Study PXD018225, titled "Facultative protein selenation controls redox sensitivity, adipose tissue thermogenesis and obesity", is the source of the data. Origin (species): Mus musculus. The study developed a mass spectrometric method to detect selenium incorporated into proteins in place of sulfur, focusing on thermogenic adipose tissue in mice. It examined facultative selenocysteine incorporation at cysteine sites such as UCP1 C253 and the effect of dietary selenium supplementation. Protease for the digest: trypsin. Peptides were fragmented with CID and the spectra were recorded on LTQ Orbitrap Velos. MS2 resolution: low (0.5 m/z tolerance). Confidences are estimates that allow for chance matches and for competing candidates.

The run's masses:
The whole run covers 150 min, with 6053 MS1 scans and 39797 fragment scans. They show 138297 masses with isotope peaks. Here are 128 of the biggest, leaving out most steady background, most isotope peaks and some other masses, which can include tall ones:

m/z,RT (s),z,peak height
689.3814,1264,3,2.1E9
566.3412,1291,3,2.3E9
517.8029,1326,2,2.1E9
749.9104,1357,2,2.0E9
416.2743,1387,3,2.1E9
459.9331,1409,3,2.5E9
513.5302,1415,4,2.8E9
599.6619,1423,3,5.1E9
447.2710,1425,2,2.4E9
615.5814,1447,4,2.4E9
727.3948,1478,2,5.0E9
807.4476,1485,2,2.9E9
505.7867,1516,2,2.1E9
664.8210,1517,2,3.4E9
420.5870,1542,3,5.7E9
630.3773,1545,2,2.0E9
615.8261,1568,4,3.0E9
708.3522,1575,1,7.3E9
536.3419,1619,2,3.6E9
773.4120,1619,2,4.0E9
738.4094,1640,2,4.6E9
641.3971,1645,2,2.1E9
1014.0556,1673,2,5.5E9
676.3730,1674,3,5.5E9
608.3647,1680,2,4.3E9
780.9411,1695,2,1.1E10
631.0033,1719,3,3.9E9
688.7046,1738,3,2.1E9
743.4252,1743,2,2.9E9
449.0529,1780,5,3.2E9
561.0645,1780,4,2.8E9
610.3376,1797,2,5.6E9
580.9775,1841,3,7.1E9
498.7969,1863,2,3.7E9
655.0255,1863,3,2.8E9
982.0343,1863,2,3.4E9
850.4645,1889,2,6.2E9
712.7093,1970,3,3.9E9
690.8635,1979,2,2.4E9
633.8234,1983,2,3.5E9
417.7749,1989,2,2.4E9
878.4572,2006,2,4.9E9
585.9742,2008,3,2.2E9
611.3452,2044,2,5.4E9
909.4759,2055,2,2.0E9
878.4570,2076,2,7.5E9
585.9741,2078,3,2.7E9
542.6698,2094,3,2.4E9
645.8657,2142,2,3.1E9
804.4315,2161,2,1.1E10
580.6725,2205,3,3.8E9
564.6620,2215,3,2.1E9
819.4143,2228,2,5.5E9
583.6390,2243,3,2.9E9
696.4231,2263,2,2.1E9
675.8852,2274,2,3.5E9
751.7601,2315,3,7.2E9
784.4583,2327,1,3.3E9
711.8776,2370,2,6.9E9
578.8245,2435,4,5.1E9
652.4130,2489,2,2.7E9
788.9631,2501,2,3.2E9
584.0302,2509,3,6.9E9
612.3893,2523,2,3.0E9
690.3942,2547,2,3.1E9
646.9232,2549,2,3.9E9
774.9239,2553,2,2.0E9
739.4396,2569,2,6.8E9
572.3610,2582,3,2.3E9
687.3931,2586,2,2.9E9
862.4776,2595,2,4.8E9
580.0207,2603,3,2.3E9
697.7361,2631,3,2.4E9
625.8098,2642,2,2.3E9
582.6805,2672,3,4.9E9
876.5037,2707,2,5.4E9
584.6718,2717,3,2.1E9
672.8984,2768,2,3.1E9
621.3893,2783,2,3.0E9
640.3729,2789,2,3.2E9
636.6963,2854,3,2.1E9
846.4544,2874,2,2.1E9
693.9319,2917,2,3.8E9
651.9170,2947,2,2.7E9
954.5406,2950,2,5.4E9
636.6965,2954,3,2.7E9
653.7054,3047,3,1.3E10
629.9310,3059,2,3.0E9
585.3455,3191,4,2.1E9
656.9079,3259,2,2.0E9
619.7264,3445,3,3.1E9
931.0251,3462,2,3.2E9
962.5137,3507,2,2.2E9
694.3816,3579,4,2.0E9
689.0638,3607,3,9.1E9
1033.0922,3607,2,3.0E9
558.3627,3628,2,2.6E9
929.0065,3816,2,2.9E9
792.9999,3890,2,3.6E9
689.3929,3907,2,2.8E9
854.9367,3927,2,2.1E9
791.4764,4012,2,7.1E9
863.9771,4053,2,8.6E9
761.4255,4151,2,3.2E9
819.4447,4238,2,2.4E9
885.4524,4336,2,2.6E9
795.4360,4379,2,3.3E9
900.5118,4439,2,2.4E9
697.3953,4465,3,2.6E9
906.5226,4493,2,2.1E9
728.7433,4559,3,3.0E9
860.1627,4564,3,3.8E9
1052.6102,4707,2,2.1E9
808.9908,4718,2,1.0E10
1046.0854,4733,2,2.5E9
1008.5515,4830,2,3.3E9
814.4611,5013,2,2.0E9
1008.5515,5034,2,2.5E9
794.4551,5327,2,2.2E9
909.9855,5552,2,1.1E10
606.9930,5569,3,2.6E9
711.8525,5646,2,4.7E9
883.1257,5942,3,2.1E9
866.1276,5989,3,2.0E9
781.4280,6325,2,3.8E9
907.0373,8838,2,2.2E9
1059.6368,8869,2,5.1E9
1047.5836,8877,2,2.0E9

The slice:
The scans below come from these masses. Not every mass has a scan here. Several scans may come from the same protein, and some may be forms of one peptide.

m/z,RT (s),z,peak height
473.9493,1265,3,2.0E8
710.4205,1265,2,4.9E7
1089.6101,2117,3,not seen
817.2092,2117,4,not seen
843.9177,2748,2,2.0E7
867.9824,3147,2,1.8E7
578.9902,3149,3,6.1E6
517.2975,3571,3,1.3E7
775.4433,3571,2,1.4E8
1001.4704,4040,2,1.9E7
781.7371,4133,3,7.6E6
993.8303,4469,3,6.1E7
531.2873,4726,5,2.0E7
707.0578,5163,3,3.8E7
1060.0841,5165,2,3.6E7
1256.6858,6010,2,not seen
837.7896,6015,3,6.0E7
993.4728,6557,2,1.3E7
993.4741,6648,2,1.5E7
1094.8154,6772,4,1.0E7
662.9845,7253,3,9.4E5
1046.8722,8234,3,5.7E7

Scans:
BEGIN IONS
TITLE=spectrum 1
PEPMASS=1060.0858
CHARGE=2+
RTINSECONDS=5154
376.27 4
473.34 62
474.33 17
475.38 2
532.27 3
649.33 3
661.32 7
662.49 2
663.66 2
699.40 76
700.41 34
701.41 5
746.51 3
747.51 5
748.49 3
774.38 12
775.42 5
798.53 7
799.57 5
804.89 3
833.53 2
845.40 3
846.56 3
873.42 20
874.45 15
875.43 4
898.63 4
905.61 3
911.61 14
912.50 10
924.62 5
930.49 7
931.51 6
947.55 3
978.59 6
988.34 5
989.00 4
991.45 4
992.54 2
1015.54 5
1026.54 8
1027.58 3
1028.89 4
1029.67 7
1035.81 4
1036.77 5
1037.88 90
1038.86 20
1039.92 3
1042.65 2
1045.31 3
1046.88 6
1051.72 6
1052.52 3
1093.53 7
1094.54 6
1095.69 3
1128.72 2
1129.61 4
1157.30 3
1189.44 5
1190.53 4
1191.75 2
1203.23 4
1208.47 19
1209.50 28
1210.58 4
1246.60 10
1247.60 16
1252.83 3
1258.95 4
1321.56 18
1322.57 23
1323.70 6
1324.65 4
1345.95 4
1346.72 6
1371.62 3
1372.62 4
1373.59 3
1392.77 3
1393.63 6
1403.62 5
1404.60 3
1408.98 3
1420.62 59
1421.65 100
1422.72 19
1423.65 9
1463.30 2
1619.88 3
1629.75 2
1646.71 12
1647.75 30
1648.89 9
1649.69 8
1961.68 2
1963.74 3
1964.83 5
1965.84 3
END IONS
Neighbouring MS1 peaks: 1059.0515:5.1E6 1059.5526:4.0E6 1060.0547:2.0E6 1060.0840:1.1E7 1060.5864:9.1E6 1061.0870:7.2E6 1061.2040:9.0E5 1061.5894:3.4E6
Hits:
1. [+229.1629]-GMNT[+27.9949]LVGYDLVPEPK[+229.1629], 0.90
Peaks accounted for:
y4: 699.40
y2: 473.34
b11: 1420.62
y4 M+1: 700.41
b6: 873.42
b9: 1208.47
b10: 1321.56
y2 M+1: 474.33
y6: 911.61
b5: 774.38
b13: 1646.71
y6 M+1: 912.50
y9: 1246.60
y7: 1026.54
y5: 798.53
b8: 1093.53
b7: 930.49
b4: 661.32
b8 M+1: 1094.54
b5 M+1: 775.42
b11-NH3: 1403.62
y1: 376.27
b11-NH3 M+1: 1404.60
b3: 532.27
y7 M+1: 1027.58
a6: 845.40
b4 M+1: 662.49
b13-NH3: 1629.75

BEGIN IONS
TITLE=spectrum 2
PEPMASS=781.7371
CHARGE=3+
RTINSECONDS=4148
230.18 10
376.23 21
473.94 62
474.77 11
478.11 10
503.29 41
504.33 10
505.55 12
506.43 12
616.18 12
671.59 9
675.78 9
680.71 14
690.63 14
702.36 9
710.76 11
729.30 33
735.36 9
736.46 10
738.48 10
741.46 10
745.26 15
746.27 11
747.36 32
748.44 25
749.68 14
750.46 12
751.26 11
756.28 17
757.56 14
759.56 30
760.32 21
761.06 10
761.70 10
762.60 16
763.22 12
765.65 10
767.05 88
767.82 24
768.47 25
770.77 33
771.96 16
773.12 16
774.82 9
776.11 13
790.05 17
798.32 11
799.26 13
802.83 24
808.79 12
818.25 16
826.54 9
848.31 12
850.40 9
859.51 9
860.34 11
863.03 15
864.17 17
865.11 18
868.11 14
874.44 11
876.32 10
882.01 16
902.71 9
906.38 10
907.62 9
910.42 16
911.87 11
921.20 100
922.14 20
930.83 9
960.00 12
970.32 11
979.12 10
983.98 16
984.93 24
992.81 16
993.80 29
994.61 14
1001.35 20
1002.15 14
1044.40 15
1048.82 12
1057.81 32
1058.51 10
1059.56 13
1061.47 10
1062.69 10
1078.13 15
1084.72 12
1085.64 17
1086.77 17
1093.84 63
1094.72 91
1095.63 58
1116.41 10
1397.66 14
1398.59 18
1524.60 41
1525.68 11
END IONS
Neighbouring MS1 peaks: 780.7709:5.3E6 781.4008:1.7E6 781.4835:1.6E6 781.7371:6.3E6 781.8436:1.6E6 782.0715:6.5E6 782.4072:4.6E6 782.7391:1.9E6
Hits:
1. [+229.1629]-GTDIMYTGTLDC[+125.0477]WRK[+229.1629], 0.95
Peaks accounted for:
y12^2+: 921.20
y4^2+: 473.94
b3: 503.29
b5-H2O: 729.30
b5: 747.36
y1: 376.23
b6: 910.42
b11: 1397.66
y10^2+: 799.26
b3 M+1: 504.33
y5: 1061.47
b13^2+: 906.38

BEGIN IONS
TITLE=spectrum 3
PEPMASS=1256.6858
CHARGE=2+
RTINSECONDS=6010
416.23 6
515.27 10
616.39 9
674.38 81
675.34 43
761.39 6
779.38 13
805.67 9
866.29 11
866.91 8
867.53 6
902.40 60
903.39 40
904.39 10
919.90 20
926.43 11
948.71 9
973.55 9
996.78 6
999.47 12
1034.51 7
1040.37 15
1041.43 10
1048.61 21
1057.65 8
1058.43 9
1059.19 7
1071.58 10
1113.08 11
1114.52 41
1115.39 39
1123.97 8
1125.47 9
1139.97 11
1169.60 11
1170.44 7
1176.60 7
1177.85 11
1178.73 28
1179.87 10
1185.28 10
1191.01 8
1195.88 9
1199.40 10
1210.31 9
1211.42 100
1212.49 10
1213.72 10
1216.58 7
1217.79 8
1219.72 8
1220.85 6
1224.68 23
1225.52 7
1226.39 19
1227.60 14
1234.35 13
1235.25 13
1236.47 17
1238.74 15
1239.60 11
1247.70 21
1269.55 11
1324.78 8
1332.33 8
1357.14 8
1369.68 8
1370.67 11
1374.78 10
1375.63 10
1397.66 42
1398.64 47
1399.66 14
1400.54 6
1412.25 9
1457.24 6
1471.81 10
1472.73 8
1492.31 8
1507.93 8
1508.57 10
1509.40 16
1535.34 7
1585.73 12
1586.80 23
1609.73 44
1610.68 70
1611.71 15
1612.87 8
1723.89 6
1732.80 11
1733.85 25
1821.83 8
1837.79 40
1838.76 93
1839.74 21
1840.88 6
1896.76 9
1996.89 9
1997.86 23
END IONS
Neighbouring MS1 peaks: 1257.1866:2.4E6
Hits:
1. [+229.1629]-WVTYFNK[+229.1629]PDIDAWELR with an M+1 precursor, 0.60
2. [+229.1629]-WVTYFN[+0.9840]K[+229.1629]PDIDAWELR, 0.40
Fragments explained for the leading candidate:
y5: 674.38
y7: 902.40
b9: 1609.73
y5 M+1: 675.34
b7: 1397.66
y9: 1114.52
y7 M+1: 903.39
b11: 1837.79
y15^2+: 1048.61
b6: 1040.37
b4: 779.38
y11: 1585.73
y8-H2O or y14^2+: 999.47
y12: 1732.80
b5: 926.43
b6 M+1: 1041.43
b2: 515.27
y10: 1471.81
b3: 616.39
y14: 1996.89
y13^2+: 948.71
y10 M+1: 1472.73
a7: 1369.68
y12^2+: 866.91
b1: 416.23
b4-H2O: 761.39

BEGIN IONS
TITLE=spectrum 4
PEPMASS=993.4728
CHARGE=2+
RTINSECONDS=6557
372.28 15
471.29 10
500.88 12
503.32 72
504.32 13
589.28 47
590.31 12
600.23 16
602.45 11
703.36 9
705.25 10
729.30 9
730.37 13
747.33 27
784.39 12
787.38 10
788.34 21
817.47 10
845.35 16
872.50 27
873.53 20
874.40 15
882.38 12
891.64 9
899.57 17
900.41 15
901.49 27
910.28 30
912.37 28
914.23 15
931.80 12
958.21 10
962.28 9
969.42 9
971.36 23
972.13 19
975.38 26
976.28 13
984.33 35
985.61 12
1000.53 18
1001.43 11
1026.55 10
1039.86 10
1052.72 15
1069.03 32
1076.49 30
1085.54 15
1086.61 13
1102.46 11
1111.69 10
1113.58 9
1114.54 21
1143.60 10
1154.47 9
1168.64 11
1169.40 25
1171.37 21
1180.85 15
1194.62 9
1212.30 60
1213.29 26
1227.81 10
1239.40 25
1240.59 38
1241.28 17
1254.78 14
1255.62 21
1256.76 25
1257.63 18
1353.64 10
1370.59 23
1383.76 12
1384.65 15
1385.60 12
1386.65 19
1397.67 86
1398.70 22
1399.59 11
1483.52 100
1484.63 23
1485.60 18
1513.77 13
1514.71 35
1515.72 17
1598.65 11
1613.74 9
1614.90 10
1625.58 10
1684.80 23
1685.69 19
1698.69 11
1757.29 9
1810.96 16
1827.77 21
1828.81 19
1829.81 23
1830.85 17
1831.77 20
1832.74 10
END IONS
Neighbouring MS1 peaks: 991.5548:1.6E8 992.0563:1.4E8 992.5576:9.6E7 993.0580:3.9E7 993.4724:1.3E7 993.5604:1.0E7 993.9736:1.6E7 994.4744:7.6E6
Compared with scan 2, this peptide measures about 357.26 Da lighter. Shared peaks include scan 2's b3, b5, b6 and b11.
Hits:
1. [+229.1629]-GTDIMYTGTLDC[+125.0477]WR, 0.99
Peaks accounted for:
y11: 1483.52
b11: 1397.67
b3: 503.32
y3: 589.28
p-H2O^2+: 984.33
b6: 910.28
y8: 1076.49
b5: 747.33
y7: 975.38
y9: 1239.40
b9: 1169.40
y10: 1370.59
y11 M+1: 1484.63
b11 M+1: 1398.70
y7 M+1: 976.28
b3 M+1: 504.32
y3 M+1: 590.31
a6: 882.38
y12: 1598.65
y5: 817.47
b12: 1625.58
b5-H2O: 729.30

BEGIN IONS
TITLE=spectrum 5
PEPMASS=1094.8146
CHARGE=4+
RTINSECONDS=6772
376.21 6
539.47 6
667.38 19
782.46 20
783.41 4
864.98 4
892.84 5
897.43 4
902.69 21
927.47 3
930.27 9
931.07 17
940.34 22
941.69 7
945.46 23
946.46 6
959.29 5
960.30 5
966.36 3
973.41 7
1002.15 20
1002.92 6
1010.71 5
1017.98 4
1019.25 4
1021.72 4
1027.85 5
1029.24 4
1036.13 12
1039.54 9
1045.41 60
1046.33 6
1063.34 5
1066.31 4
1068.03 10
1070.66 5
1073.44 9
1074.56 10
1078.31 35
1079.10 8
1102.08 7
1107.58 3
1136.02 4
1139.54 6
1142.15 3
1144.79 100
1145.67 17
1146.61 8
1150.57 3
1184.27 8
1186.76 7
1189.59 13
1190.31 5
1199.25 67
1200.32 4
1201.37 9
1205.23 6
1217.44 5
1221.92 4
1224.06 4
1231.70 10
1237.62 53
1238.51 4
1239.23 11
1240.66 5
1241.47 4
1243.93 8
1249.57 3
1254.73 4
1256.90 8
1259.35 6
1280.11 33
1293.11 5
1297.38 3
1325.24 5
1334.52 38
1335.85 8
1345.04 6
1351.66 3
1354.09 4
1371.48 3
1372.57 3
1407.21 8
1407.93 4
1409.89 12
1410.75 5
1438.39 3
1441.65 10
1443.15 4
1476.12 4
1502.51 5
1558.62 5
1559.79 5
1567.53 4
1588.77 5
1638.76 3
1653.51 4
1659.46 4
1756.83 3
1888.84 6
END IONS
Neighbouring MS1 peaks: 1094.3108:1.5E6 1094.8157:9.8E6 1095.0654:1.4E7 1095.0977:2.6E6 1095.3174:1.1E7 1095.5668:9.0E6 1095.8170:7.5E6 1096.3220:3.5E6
Hits:
1. [+229.1629]-EAINQGMDEELERDEK[+229.1629]VFLLGEEVAQYDGAYK[+229.1629], 0.99
Peaks accounted for:
y8 or b26^3+: 1144.79
b27^3+: 1199.25
b23^3+: 1045.41
b28^3+: 1237.62
b31^3+: 1334.52
b24^3+: 1078.31
b30^3+: 1280.11
y6: 945.46
b20^3+: 940.34
b19^3+: 902.69
y5: 782.46
b22^3+: 1002.15
y4: 667.38
a9: 1189.59
b20^2+: 1409.89
b11-H2O: 1441.65
y20^3+ or b14^2+: 930.27
y7: 1073.44
b23-H2O^3+ or b23-NH3^3+: 1039.54
y2: 539.47
y18^2+: 1259.35
y6 M+1: 946.46
y1: 376.21
b9: 1217.44
b12: 1588.77
b23^2+: 1567.53
y5 M+1: 783.41
y10: 1372.57
y6-H2O: 927.47
b21^2+: 1438.39

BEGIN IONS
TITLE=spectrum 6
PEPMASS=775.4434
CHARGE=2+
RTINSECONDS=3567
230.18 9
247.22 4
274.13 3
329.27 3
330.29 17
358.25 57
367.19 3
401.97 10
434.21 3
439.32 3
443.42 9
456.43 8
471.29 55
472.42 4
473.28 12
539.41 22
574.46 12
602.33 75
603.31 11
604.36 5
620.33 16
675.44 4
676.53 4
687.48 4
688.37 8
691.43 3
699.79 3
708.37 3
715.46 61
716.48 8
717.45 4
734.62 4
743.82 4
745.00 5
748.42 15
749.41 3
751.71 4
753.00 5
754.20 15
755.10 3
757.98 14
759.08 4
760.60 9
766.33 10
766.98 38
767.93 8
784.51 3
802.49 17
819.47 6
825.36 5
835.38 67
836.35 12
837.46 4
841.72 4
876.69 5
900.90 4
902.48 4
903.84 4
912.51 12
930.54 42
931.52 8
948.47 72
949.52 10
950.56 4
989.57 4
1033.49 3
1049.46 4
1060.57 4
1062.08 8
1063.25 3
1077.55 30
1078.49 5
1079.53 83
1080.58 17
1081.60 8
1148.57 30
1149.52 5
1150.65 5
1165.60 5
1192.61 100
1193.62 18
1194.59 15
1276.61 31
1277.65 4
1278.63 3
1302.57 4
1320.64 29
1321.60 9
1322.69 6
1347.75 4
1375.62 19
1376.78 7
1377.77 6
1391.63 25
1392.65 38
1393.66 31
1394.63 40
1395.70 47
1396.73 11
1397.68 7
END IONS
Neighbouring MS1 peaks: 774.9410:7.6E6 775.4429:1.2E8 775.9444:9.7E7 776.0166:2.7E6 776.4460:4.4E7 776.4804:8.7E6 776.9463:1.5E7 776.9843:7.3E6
Hits:
1. [+229.1629]-QLMLSQFAQVR, 0.99
Peaks accounted for:
y10: 1192.61
y9: 1079.53
b3: 602.33
y8: 948.47
y7: 835.38
b4: 715.46
b1: 358.25
b2: 471.29
b6: 930.54
b9: 1276.61
b7: 1077.55
b8: 1148.57
b10: 1375.62
y10 M+1: 1193.62
b5: 802.49
a1: 330.29
y9 M+1: 1080.58
y5: 620.33
y6: 748.42
y4: 473.28
b6-H2O: 912.51
y7 M+1: 836.35
a3: 574.46
y8 M+1: 949.52
p-H2O^2+: 766.33
a2: 443.42
b4 M+1: 716.48
b10 M+1: 1376.78
b8 M+1: 1149.52
b7 M+1: 1078.49
b9 M+1: 1277.65
b7-NH3: 1060.57
a4: 687.48
a10: 1347.75
a6: 902.48
b2 M+1: 472.42
b5-H2O: 784.51
y6 M+1: 749.41
y2: 274.13

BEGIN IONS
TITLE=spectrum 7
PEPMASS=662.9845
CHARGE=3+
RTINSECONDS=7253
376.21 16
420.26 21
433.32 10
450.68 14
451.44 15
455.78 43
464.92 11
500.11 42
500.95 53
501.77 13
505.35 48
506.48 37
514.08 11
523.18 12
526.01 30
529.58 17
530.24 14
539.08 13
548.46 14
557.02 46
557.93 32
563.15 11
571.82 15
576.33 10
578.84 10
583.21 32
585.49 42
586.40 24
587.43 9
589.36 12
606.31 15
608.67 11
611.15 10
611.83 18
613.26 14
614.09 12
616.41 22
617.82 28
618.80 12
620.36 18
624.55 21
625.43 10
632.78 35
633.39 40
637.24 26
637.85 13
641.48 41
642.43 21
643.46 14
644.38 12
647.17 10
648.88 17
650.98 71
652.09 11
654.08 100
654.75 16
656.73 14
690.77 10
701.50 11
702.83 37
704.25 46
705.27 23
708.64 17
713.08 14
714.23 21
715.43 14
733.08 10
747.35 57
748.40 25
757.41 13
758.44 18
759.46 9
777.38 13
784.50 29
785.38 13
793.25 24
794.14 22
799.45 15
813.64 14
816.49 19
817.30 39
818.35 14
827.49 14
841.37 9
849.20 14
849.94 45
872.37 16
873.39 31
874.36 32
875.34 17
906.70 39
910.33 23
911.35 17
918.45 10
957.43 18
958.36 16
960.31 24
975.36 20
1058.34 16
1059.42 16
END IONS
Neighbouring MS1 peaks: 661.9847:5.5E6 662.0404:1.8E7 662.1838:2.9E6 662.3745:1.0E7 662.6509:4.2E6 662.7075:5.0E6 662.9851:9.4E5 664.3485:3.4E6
Hits:
1. [+229.1629]-GTDIMYTGTLDC[+125.0477]WR with an M+1 precursor, 0.99
Peaks accounted for:
b5: 747.35
y4: 704.25
b9^2+: 585.49
b13^2+: 906.70
y5: 817.30
b10-H2O^2+: 632.78
b5 M+1: 748.40
y4 M+1: 705.27
b6: 910.33
b4: 616.41
y7: 975.36
y9^2+: 620.36
y5 M+1: 818.35
y3: 589.36
y6: 918.45

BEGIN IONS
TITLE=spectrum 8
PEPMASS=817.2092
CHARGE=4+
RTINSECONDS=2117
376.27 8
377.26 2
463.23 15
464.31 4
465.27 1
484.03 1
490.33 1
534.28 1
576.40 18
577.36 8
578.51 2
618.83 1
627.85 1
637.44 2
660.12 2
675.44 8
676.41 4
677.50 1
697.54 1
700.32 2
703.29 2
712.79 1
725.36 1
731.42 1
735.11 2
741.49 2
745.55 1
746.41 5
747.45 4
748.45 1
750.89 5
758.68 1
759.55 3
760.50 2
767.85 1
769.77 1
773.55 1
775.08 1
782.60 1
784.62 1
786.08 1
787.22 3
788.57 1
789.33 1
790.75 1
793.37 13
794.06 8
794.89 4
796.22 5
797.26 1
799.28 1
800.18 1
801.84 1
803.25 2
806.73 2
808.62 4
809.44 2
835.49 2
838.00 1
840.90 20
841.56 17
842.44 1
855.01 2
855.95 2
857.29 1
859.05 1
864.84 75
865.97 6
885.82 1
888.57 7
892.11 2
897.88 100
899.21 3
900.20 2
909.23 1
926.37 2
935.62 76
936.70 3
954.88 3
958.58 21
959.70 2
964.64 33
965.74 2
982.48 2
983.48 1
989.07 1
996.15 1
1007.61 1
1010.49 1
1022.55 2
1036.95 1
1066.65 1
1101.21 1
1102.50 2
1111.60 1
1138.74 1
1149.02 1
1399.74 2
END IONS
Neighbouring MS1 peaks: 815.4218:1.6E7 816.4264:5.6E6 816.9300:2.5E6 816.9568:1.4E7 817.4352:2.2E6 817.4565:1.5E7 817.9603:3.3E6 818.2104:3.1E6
Hits:
1. [+229.1629]-QGTHITVVAHSRPVGHC[+125.0477]LEAAAVLSK[+229.1629] with an M+1 precursor, 0.75
2. [+229.1629]-Q[+0.9840]GTHITVVAHSRPVGHC[+125.0477]LEAAAVLSK[+229.1629], 0.10
Fragments explained for the leading candidate:
b21^3+: 840.90
y3: 576.40
y2: 463.23
b19^3+: 793.37
y20-H2O^3+: 794.06
y4: 675.44
y3 M+1: 577.36
y1: 376.27
y7: 888.57
y5: 746.41
y2 M+1: 464.31
y4 M+1: 676.41
y1 M+1: 377.26

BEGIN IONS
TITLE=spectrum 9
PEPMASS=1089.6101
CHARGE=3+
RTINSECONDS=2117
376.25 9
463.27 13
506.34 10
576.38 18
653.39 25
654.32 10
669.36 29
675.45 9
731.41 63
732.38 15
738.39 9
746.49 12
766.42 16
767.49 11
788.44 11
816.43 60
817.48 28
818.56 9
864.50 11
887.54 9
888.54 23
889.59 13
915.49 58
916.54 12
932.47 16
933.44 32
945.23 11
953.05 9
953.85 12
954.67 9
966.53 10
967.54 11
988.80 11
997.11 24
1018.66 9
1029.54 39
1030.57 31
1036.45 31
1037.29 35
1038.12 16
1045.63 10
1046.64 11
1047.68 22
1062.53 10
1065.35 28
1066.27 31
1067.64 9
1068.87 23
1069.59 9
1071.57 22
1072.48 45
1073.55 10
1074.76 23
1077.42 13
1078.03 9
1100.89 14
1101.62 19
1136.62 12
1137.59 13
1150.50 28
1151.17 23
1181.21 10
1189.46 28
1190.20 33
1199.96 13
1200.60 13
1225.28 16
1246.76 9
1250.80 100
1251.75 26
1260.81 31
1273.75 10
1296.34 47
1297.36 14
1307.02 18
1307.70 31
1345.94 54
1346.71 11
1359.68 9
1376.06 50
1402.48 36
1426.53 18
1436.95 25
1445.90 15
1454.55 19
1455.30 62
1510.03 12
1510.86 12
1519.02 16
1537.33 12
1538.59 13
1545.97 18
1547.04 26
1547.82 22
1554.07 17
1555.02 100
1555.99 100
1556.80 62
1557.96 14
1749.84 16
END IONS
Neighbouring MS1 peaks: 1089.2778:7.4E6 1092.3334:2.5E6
Hits:
1. [+229.1629]-Q[+0.9840]GTHITVVAHSRPVGHC[+125.0477]LEAAAVLSK[+229.1629] with an M+1 precursor, 0.90
Peaks accounted for:
b23^2+: 1345.94
b22^2+: 1296.34
b24^2+: 1402.48
b21^2+: 1260.81
y19^2+: 1150.50
y17^2+: 1065.35
b25-H2O^2+: 1436.95
y7: 888.54
b17^2+: 1068.87
y25^2+: 1454.55
y3: 576.38
y22^2+: 1307.02
b20^2+: 1225.28
y18^2+: 1100.89
y7 M+1: 889.59
b9: 1137.59
y2: 463.27
y20^2+: 1199.96
y5: 746.49
b7: 967.54
y4: 675.45
y1: 376.25
y15^2+: 953.05

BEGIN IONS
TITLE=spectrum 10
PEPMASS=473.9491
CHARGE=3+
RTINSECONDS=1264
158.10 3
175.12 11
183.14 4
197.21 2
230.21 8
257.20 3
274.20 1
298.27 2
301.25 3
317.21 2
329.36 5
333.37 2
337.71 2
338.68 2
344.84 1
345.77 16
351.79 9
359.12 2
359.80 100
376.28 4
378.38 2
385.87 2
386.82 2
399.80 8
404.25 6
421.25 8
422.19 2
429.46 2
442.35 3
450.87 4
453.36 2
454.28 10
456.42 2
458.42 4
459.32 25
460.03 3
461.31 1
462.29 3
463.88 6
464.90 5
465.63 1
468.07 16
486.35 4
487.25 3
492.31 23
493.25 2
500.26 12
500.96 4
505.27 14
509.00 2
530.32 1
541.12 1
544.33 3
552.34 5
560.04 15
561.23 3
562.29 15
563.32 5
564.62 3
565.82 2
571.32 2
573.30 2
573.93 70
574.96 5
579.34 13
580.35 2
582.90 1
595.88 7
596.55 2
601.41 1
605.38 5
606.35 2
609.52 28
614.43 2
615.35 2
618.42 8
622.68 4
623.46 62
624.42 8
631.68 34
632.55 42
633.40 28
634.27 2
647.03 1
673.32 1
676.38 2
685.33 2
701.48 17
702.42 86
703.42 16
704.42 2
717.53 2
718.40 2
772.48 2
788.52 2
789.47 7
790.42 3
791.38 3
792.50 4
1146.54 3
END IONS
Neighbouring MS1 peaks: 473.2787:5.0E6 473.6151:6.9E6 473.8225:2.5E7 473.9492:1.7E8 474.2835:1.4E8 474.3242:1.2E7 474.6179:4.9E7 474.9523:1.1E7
Hits:
1. [+229.1629]-SSTGRPIAFVR, 0.99
Peaks accounted for:
b5^2+: 359.80
y6: 702.42
b9^2+: 573.93
b10^2+: 623.46
y4: 492.31
p-H2O^3+: 468.07
y6 M+1: 703.42
b4: 562.29
b3: 505.27
y1: 175.12
y6^2+: 351.79
y3: 421.25
y5: 605.38
b4 M+1: 563.32
y10^2+: 552.34
y8^2+: 458.42
a2: 376.28
b4-H2O: 544.33
y1-NH3: 158.10
y2-NH3: 257.20
y9^2+: 509.00
y4 M+1: 493.25
b1: 317.21
y3 M+1: 422.19
y5 M+1: 606.35

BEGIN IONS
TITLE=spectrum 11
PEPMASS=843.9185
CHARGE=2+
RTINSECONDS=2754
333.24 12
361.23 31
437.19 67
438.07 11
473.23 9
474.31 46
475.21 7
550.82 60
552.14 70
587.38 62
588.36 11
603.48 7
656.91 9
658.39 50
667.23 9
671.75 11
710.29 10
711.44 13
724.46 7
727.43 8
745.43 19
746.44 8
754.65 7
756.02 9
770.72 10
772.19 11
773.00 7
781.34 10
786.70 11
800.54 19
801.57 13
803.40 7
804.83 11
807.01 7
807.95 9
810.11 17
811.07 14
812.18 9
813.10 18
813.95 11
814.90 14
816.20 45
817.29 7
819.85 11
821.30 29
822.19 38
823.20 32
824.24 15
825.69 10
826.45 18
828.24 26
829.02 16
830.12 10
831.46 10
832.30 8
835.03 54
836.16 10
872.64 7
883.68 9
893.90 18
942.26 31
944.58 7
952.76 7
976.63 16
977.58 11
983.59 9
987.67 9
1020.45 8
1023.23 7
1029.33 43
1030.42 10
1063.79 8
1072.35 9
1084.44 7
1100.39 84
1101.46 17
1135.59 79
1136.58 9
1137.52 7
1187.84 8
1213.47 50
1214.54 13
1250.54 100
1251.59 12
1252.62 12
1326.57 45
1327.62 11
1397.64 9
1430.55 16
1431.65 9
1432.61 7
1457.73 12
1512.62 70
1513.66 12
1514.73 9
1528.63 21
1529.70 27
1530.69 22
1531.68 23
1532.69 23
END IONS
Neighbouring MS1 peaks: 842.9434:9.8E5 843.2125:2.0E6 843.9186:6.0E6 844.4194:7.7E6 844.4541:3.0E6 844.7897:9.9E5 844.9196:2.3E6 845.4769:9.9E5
Hits:
1. [+229.1629]-MLLASTSSDDFDR, 0.99
Peaks accounted for:
b10: 1250.54
y10: 1100.39
b9: 1135.59
b12: 1512.62
y4: 552.14
y3: 437.19
b3: 587.38
y10^2+: 550.82
p-H2O^2+: 835.03
b4: 658.39
y11: 1213.47
b2: 474.31
y12: 1326.57
y9: 1029.33
y8: 942.26
b1: 361.23
b5: 745.43
y10 M+1: 1101.46
y11 M+1: 1214.54
a1: 333.24
b10 M+1: 1251.59
b12 M+1: 1513.66
b3 M+1: 588.36
y12 M+1: 1327.62
y3 M+1: 438.07
y9 M+1: 1030.42
b11: 1397.64
b9 M+1: 1136.58
y5: 667.23
b8: 1020.45
b5-H2O: 727.43
b5 M+1: 746.44
b2 M+1: 475.21

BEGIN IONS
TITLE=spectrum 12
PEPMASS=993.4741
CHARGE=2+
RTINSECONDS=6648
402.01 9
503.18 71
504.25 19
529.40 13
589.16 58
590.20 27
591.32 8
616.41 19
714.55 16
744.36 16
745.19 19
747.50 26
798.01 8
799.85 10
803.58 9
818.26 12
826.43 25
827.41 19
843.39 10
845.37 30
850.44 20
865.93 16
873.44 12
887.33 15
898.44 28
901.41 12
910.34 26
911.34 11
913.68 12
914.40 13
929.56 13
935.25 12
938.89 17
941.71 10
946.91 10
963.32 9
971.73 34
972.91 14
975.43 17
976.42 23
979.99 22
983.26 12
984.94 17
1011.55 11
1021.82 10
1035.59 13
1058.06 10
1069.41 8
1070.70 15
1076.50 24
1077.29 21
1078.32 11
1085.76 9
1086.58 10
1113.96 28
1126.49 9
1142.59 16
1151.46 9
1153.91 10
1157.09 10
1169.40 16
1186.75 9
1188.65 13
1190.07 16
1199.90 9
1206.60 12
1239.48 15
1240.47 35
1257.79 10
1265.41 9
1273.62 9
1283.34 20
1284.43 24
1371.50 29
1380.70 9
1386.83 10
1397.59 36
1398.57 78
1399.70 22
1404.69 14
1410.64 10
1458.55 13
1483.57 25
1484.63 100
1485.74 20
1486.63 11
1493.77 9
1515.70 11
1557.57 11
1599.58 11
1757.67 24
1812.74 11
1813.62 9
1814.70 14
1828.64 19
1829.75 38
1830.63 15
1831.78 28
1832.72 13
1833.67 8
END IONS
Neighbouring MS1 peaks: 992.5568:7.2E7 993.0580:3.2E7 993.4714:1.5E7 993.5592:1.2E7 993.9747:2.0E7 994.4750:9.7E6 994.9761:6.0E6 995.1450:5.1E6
Same precursor as scan 4, but 2 min later. Shared peaks include scan 4's b6, b9, b11, y3, y7, y8, y9 and y11.
Hits:
1. [+229.1629]-GTDIMYTGTLDC[+125.0477]WR, 0.99
Peaks accounted for:
b3: 503.18
y3: 589.16
b11: 1397.59
y3 M+1: 590.20
b6: 910.34
y11: 1483.57
y8: 1076.50
y13^2+: 850.44
b3 M+1: 504.25
b4: 616.41
y7: 975.43
b9: 1169.40
y9: 1239.48
b7: 1011.55
b6 M+1: 911.34
y12^2+: 799.85
b9-H2O: 1151.46

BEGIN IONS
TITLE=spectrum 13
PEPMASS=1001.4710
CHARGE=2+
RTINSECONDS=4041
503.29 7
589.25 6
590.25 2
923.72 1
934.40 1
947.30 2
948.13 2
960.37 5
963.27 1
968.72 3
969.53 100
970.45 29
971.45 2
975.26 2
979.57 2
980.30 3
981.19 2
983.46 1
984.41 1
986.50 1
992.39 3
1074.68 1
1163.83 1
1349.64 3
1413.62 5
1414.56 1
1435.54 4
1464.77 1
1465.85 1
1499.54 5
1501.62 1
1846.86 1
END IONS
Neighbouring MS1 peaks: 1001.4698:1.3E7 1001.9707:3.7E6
Compared with scan 12, the neutral mass is about 15.99 Da heavier. The peaks in common include that scan's b3 and y3. Shifted by that mass: scan 12's b11 to 1413.62, y11 to 1499.54.
Hits:
1. [+229.1629]-GTDIM[+15.9949]YTGTLDC[+125.0477]WR, 0.60
Peaks accounted for:
b3: 503.29
y3: 589.25
b11: 1413.62
y11: 1499.54
p-H2O^2+: 992.39
y3 M+1: 590.25
b11 M+1: 1414.56

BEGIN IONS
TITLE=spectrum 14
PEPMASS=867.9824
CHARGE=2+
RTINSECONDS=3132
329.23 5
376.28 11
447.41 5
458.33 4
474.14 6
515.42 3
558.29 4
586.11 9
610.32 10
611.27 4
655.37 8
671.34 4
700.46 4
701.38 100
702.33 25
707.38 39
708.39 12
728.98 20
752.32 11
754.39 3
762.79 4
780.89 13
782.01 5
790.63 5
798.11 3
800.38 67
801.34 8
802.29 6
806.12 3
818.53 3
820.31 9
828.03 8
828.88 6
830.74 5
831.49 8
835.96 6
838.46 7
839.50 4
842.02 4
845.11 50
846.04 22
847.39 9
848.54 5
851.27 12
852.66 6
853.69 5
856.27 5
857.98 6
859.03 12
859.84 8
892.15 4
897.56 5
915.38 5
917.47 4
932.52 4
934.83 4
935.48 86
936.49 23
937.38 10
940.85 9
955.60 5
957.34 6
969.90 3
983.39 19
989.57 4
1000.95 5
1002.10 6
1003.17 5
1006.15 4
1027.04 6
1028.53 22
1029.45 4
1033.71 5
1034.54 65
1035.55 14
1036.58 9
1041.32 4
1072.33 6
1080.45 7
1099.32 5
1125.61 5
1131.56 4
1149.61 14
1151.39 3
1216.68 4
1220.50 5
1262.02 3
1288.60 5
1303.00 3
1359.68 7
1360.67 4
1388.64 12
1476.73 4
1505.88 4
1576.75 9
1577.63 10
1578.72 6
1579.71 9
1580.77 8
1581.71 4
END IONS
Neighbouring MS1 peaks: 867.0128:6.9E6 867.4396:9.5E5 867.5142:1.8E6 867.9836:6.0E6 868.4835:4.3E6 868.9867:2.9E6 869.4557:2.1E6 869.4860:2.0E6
Hits:
1. [+229.1629]-VT[+27.9949]GADVPMPYAK[+229.1629], 0.90
Peaks accounted for:
b5: 701.38
y6: 935.48
b6: 800.38
y7: 1034.54
y4: 707.38
b5 M+1: 702.33
y6 M+1: 936.49
b8: 1028.53
y7 M+1: 1035.55
y8: 1149.61
y4 M+1: 708.39
p-H2O^2+: 859.03
y11-H2O: 1388.64
y1: 376.28
y3: 610.32
b6 M+1: 801.34
y5: 838.46
b11: 1359.68
b7: 897.56
y2: 447.41
b10: 1288.60
b9: 1125.61
b1: 329.23
b8 M+1: 1029.45
y3 M+1: 611.27
b2: 458.33
y6-H2O: 917.47
y8-H2O: 1131.56
a4: 558.29
y5 M+1: 839.50
b11 M+1: 1360.67
b3: 515.42

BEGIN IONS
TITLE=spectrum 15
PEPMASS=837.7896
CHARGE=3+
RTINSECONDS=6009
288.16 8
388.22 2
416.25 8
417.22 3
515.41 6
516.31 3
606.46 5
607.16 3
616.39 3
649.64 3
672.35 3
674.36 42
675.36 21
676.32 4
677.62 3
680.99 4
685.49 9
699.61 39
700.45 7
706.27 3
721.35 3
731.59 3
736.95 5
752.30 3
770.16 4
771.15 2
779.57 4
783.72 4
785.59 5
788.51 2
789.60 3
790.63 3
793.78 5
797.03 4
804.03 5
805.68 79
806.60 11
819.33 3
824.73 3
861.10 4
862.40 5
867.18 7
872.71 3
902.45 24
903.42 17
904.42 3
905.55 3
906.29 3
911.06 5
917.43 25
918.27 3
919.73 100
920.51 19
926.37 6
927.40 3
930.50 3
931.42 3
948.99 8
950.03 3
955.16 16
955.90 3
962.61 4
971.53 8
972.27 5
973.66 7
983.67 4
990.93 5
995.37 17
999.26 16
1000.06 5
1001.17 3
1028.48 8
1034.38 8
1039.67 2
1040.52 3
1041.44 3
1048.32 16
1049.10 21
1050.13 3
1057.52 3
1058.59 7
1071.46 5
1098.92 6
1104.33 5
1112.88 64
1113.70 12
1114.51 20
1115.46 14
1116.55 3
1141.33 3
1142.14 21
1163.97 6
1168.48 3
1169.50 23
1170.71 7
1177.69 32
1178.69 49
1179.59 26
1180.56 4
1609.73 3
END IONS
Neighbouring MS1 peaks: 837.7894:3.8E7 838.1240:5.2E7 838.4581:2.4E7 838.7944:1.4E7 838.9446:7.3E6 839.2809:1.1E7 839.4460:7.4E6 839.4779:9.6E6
Hits:
1. [+229.1629]-WVTYFNK[+229.1629]PDIDAWELR, 0.99
Peaks accounted for:
b11^2+: 919.73
b9^2+: 805.68
b14^2+: 1112.88
y5: 674.36
b7^2+ or y15^3+: 699.61
y7: 902.45
b15^2+: 1169.50
y5 M+1: 675.36
y9: 1114.51
y7 M+1: 903.42
b13^2+: 1048.32
b12^2+: 955.16
y14^2+: 999.26
y9 M+1: 1115.46
y2: 288.16
b1: 416.25
y12^2+: 867.18
b2: 515.41
b5: 926.37
b4: 779.57
b3: 616.39
b9: 1609.73
b6: 1040.52
b5 M+1: 927.40
a1: 388.22

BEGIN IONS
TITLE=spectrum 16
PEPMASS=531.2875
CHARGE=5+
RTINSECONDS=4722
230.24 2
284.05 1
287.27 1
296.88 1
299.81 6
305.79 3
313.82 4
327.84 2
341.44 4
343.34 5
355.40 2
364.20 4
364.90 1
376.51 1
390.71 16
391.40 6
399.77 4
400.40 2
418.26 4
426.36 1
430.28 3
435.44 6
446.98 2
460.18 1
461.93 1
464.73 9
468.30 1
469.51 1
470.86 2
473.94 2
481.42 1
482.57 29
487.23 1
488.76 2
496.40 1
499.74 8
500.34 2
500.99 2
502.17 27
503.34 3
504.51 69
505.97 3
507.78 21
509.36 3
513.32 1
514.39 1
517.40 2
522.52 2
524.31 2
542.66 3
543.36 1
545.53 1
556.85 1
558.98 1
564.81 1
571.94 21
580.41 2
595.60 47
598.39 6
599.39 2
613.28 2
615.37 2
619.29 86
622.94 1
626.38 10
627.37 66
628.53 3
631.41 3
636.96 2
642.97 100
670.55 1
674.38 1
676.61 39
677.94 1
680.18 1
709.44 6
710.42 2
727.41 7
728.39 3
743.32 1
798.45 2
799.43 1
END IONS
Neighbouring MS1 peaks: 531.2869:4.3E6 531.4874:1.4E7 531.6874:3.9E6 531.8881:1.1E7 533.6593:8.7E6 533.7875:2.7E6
Hits:
1. [+229.1629]-IPWTAAASELREHFAQFGHVR, 0.99
Peaks accounted for:
y17^3+: 642.97
y16^3+: 619.29
y15^3+: 595.60
y18^3+: 676.61
y14^3+: 571.94
b3: 626.38
b4: 727.41
b4-H2O: 709.44
b1: 343.34
b4 M+1: 728.39
b4-H2O M+1: 710.42
b5: 798.45
b5 M+1: 799.43

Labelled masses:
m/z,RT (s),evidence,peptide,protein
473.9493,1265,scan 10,[+229.1629]-SSTGRPIAFVR,Slirp
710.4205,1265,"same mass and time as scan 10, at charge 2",[+229.1629]-SSTGRPIAFVR,Slirp
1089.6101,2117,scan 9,[+229.1629]-Q[+0.9840]GTHITVVAHSRPVGHC[+125.0477]LEAAAVLSK[+229.1629] with an M+1 precursor,Pdhb
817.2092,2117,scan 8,[+229.1629]-QGTHITVVAHSRPVGHC[+125.0477]LEAAAVLSK[+229.1629] with an M+1 precursor (uncertain),Pdhb
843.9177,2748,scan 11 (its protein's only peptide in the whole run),[+229.1629]-MLLASTSSDDFDR,Phldb2 (rests on one peptide)
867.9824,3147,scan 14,[+229.1629]-VT[+27.9949]GADVPMPYAK[+229.1629],Pdhb
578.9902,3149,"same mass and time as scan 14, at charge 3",[+229.1629]-VT[+27.9949]GADVPMPYAK[+229.1629],Pdhb
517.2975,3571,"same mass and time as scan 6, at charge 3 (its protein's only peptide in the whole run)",[+229.1629]-QLMLSQFAQVR,Ubac2 (rests on one peptide)
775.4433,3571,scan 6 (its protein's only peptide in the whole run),[+229.1629]-QLMLSQFAQVR,Ubac2 (rests on one peptide)
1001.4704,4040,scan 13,[+229.1629]-GTDIM[+15.9949]YTGTLDC[+125.0477]WR (uncertain),"Slc25a5, if the peptide is right"
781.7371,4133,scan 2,[+229.1629]-GTDIMYTGTLDC[+125.0477]WRK[+229.1629],Slc25a5
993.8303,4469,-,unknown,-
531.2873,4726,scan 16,[+229.1629]-IPWTAAASELREHFAQFGHVR,Slirp
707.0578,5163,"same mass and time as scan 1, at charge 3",[+229.1629]-GMNT[+27.9949]LVGYDLVPEPK[+229.1629],Cox5a
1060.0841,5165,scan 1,[+229.1629]-GMNT[+27.9949]LVGYDLVPEPK[+229.1629],Cox5a
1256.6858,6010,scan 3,[+229.1629]-WVTYFNK[+229.1629]PDIDAWELR with an M+1 precursor (uncertain),Cox5a
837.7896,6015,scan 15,[+229.1629]-WVTYFNK[+229.1629]PDIDAWELR,Cox5a
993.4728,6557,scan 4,[+229.1629]-GTDIMYTGTLDC[+125.0477]WR,Slc25a5
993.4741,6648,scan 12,[+229.1629]-GTDIMYTGTLDC[+125.0477]WR,Slc25a5
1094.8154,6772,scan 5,[+229.1629]-EAINQGMDEELERDEK[+229.1629]VFLLGEEVAQYDGAYK[+229.1629],Pdhb
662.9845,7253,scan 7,[+229.1629]-GTDIMYTGTLDC[+125.0477]WR with an M+1 precursor,Slc25a5
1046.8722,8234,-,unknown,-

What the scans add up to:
- Scans 1, 3 and 15: 2 peptides of Cytochrome c oxidase subunit 5A, mitochondrial (Cox5a, P12787). These scans cover residues 52-67 and 69-83 of its 146 residues.
- Scans 2, 4, 7 and 12: 2 peptides of ADP/ATP translocase 2 (Slc25a5, P51881). These scans cover residues 246-260 of its 298 residues. Scan 13 may belong here too.
- Scans 5, 8, 9 and 14: 3 peptides of Pyruvate dehydrogenase E1 component subunit beta, mitochondrial (Pdhb, Q9D051). These scans cover residues 37-68, 233-258 and 325-336 of its 359 residues.
- Scans 10 and 16: 2 peptides of SRA stem-loop-interacting RNA-binding protein, mitochondrial (Slirp, Q9D8T7). These scans cover residues 14-24 and 26-46 of its 112 residues.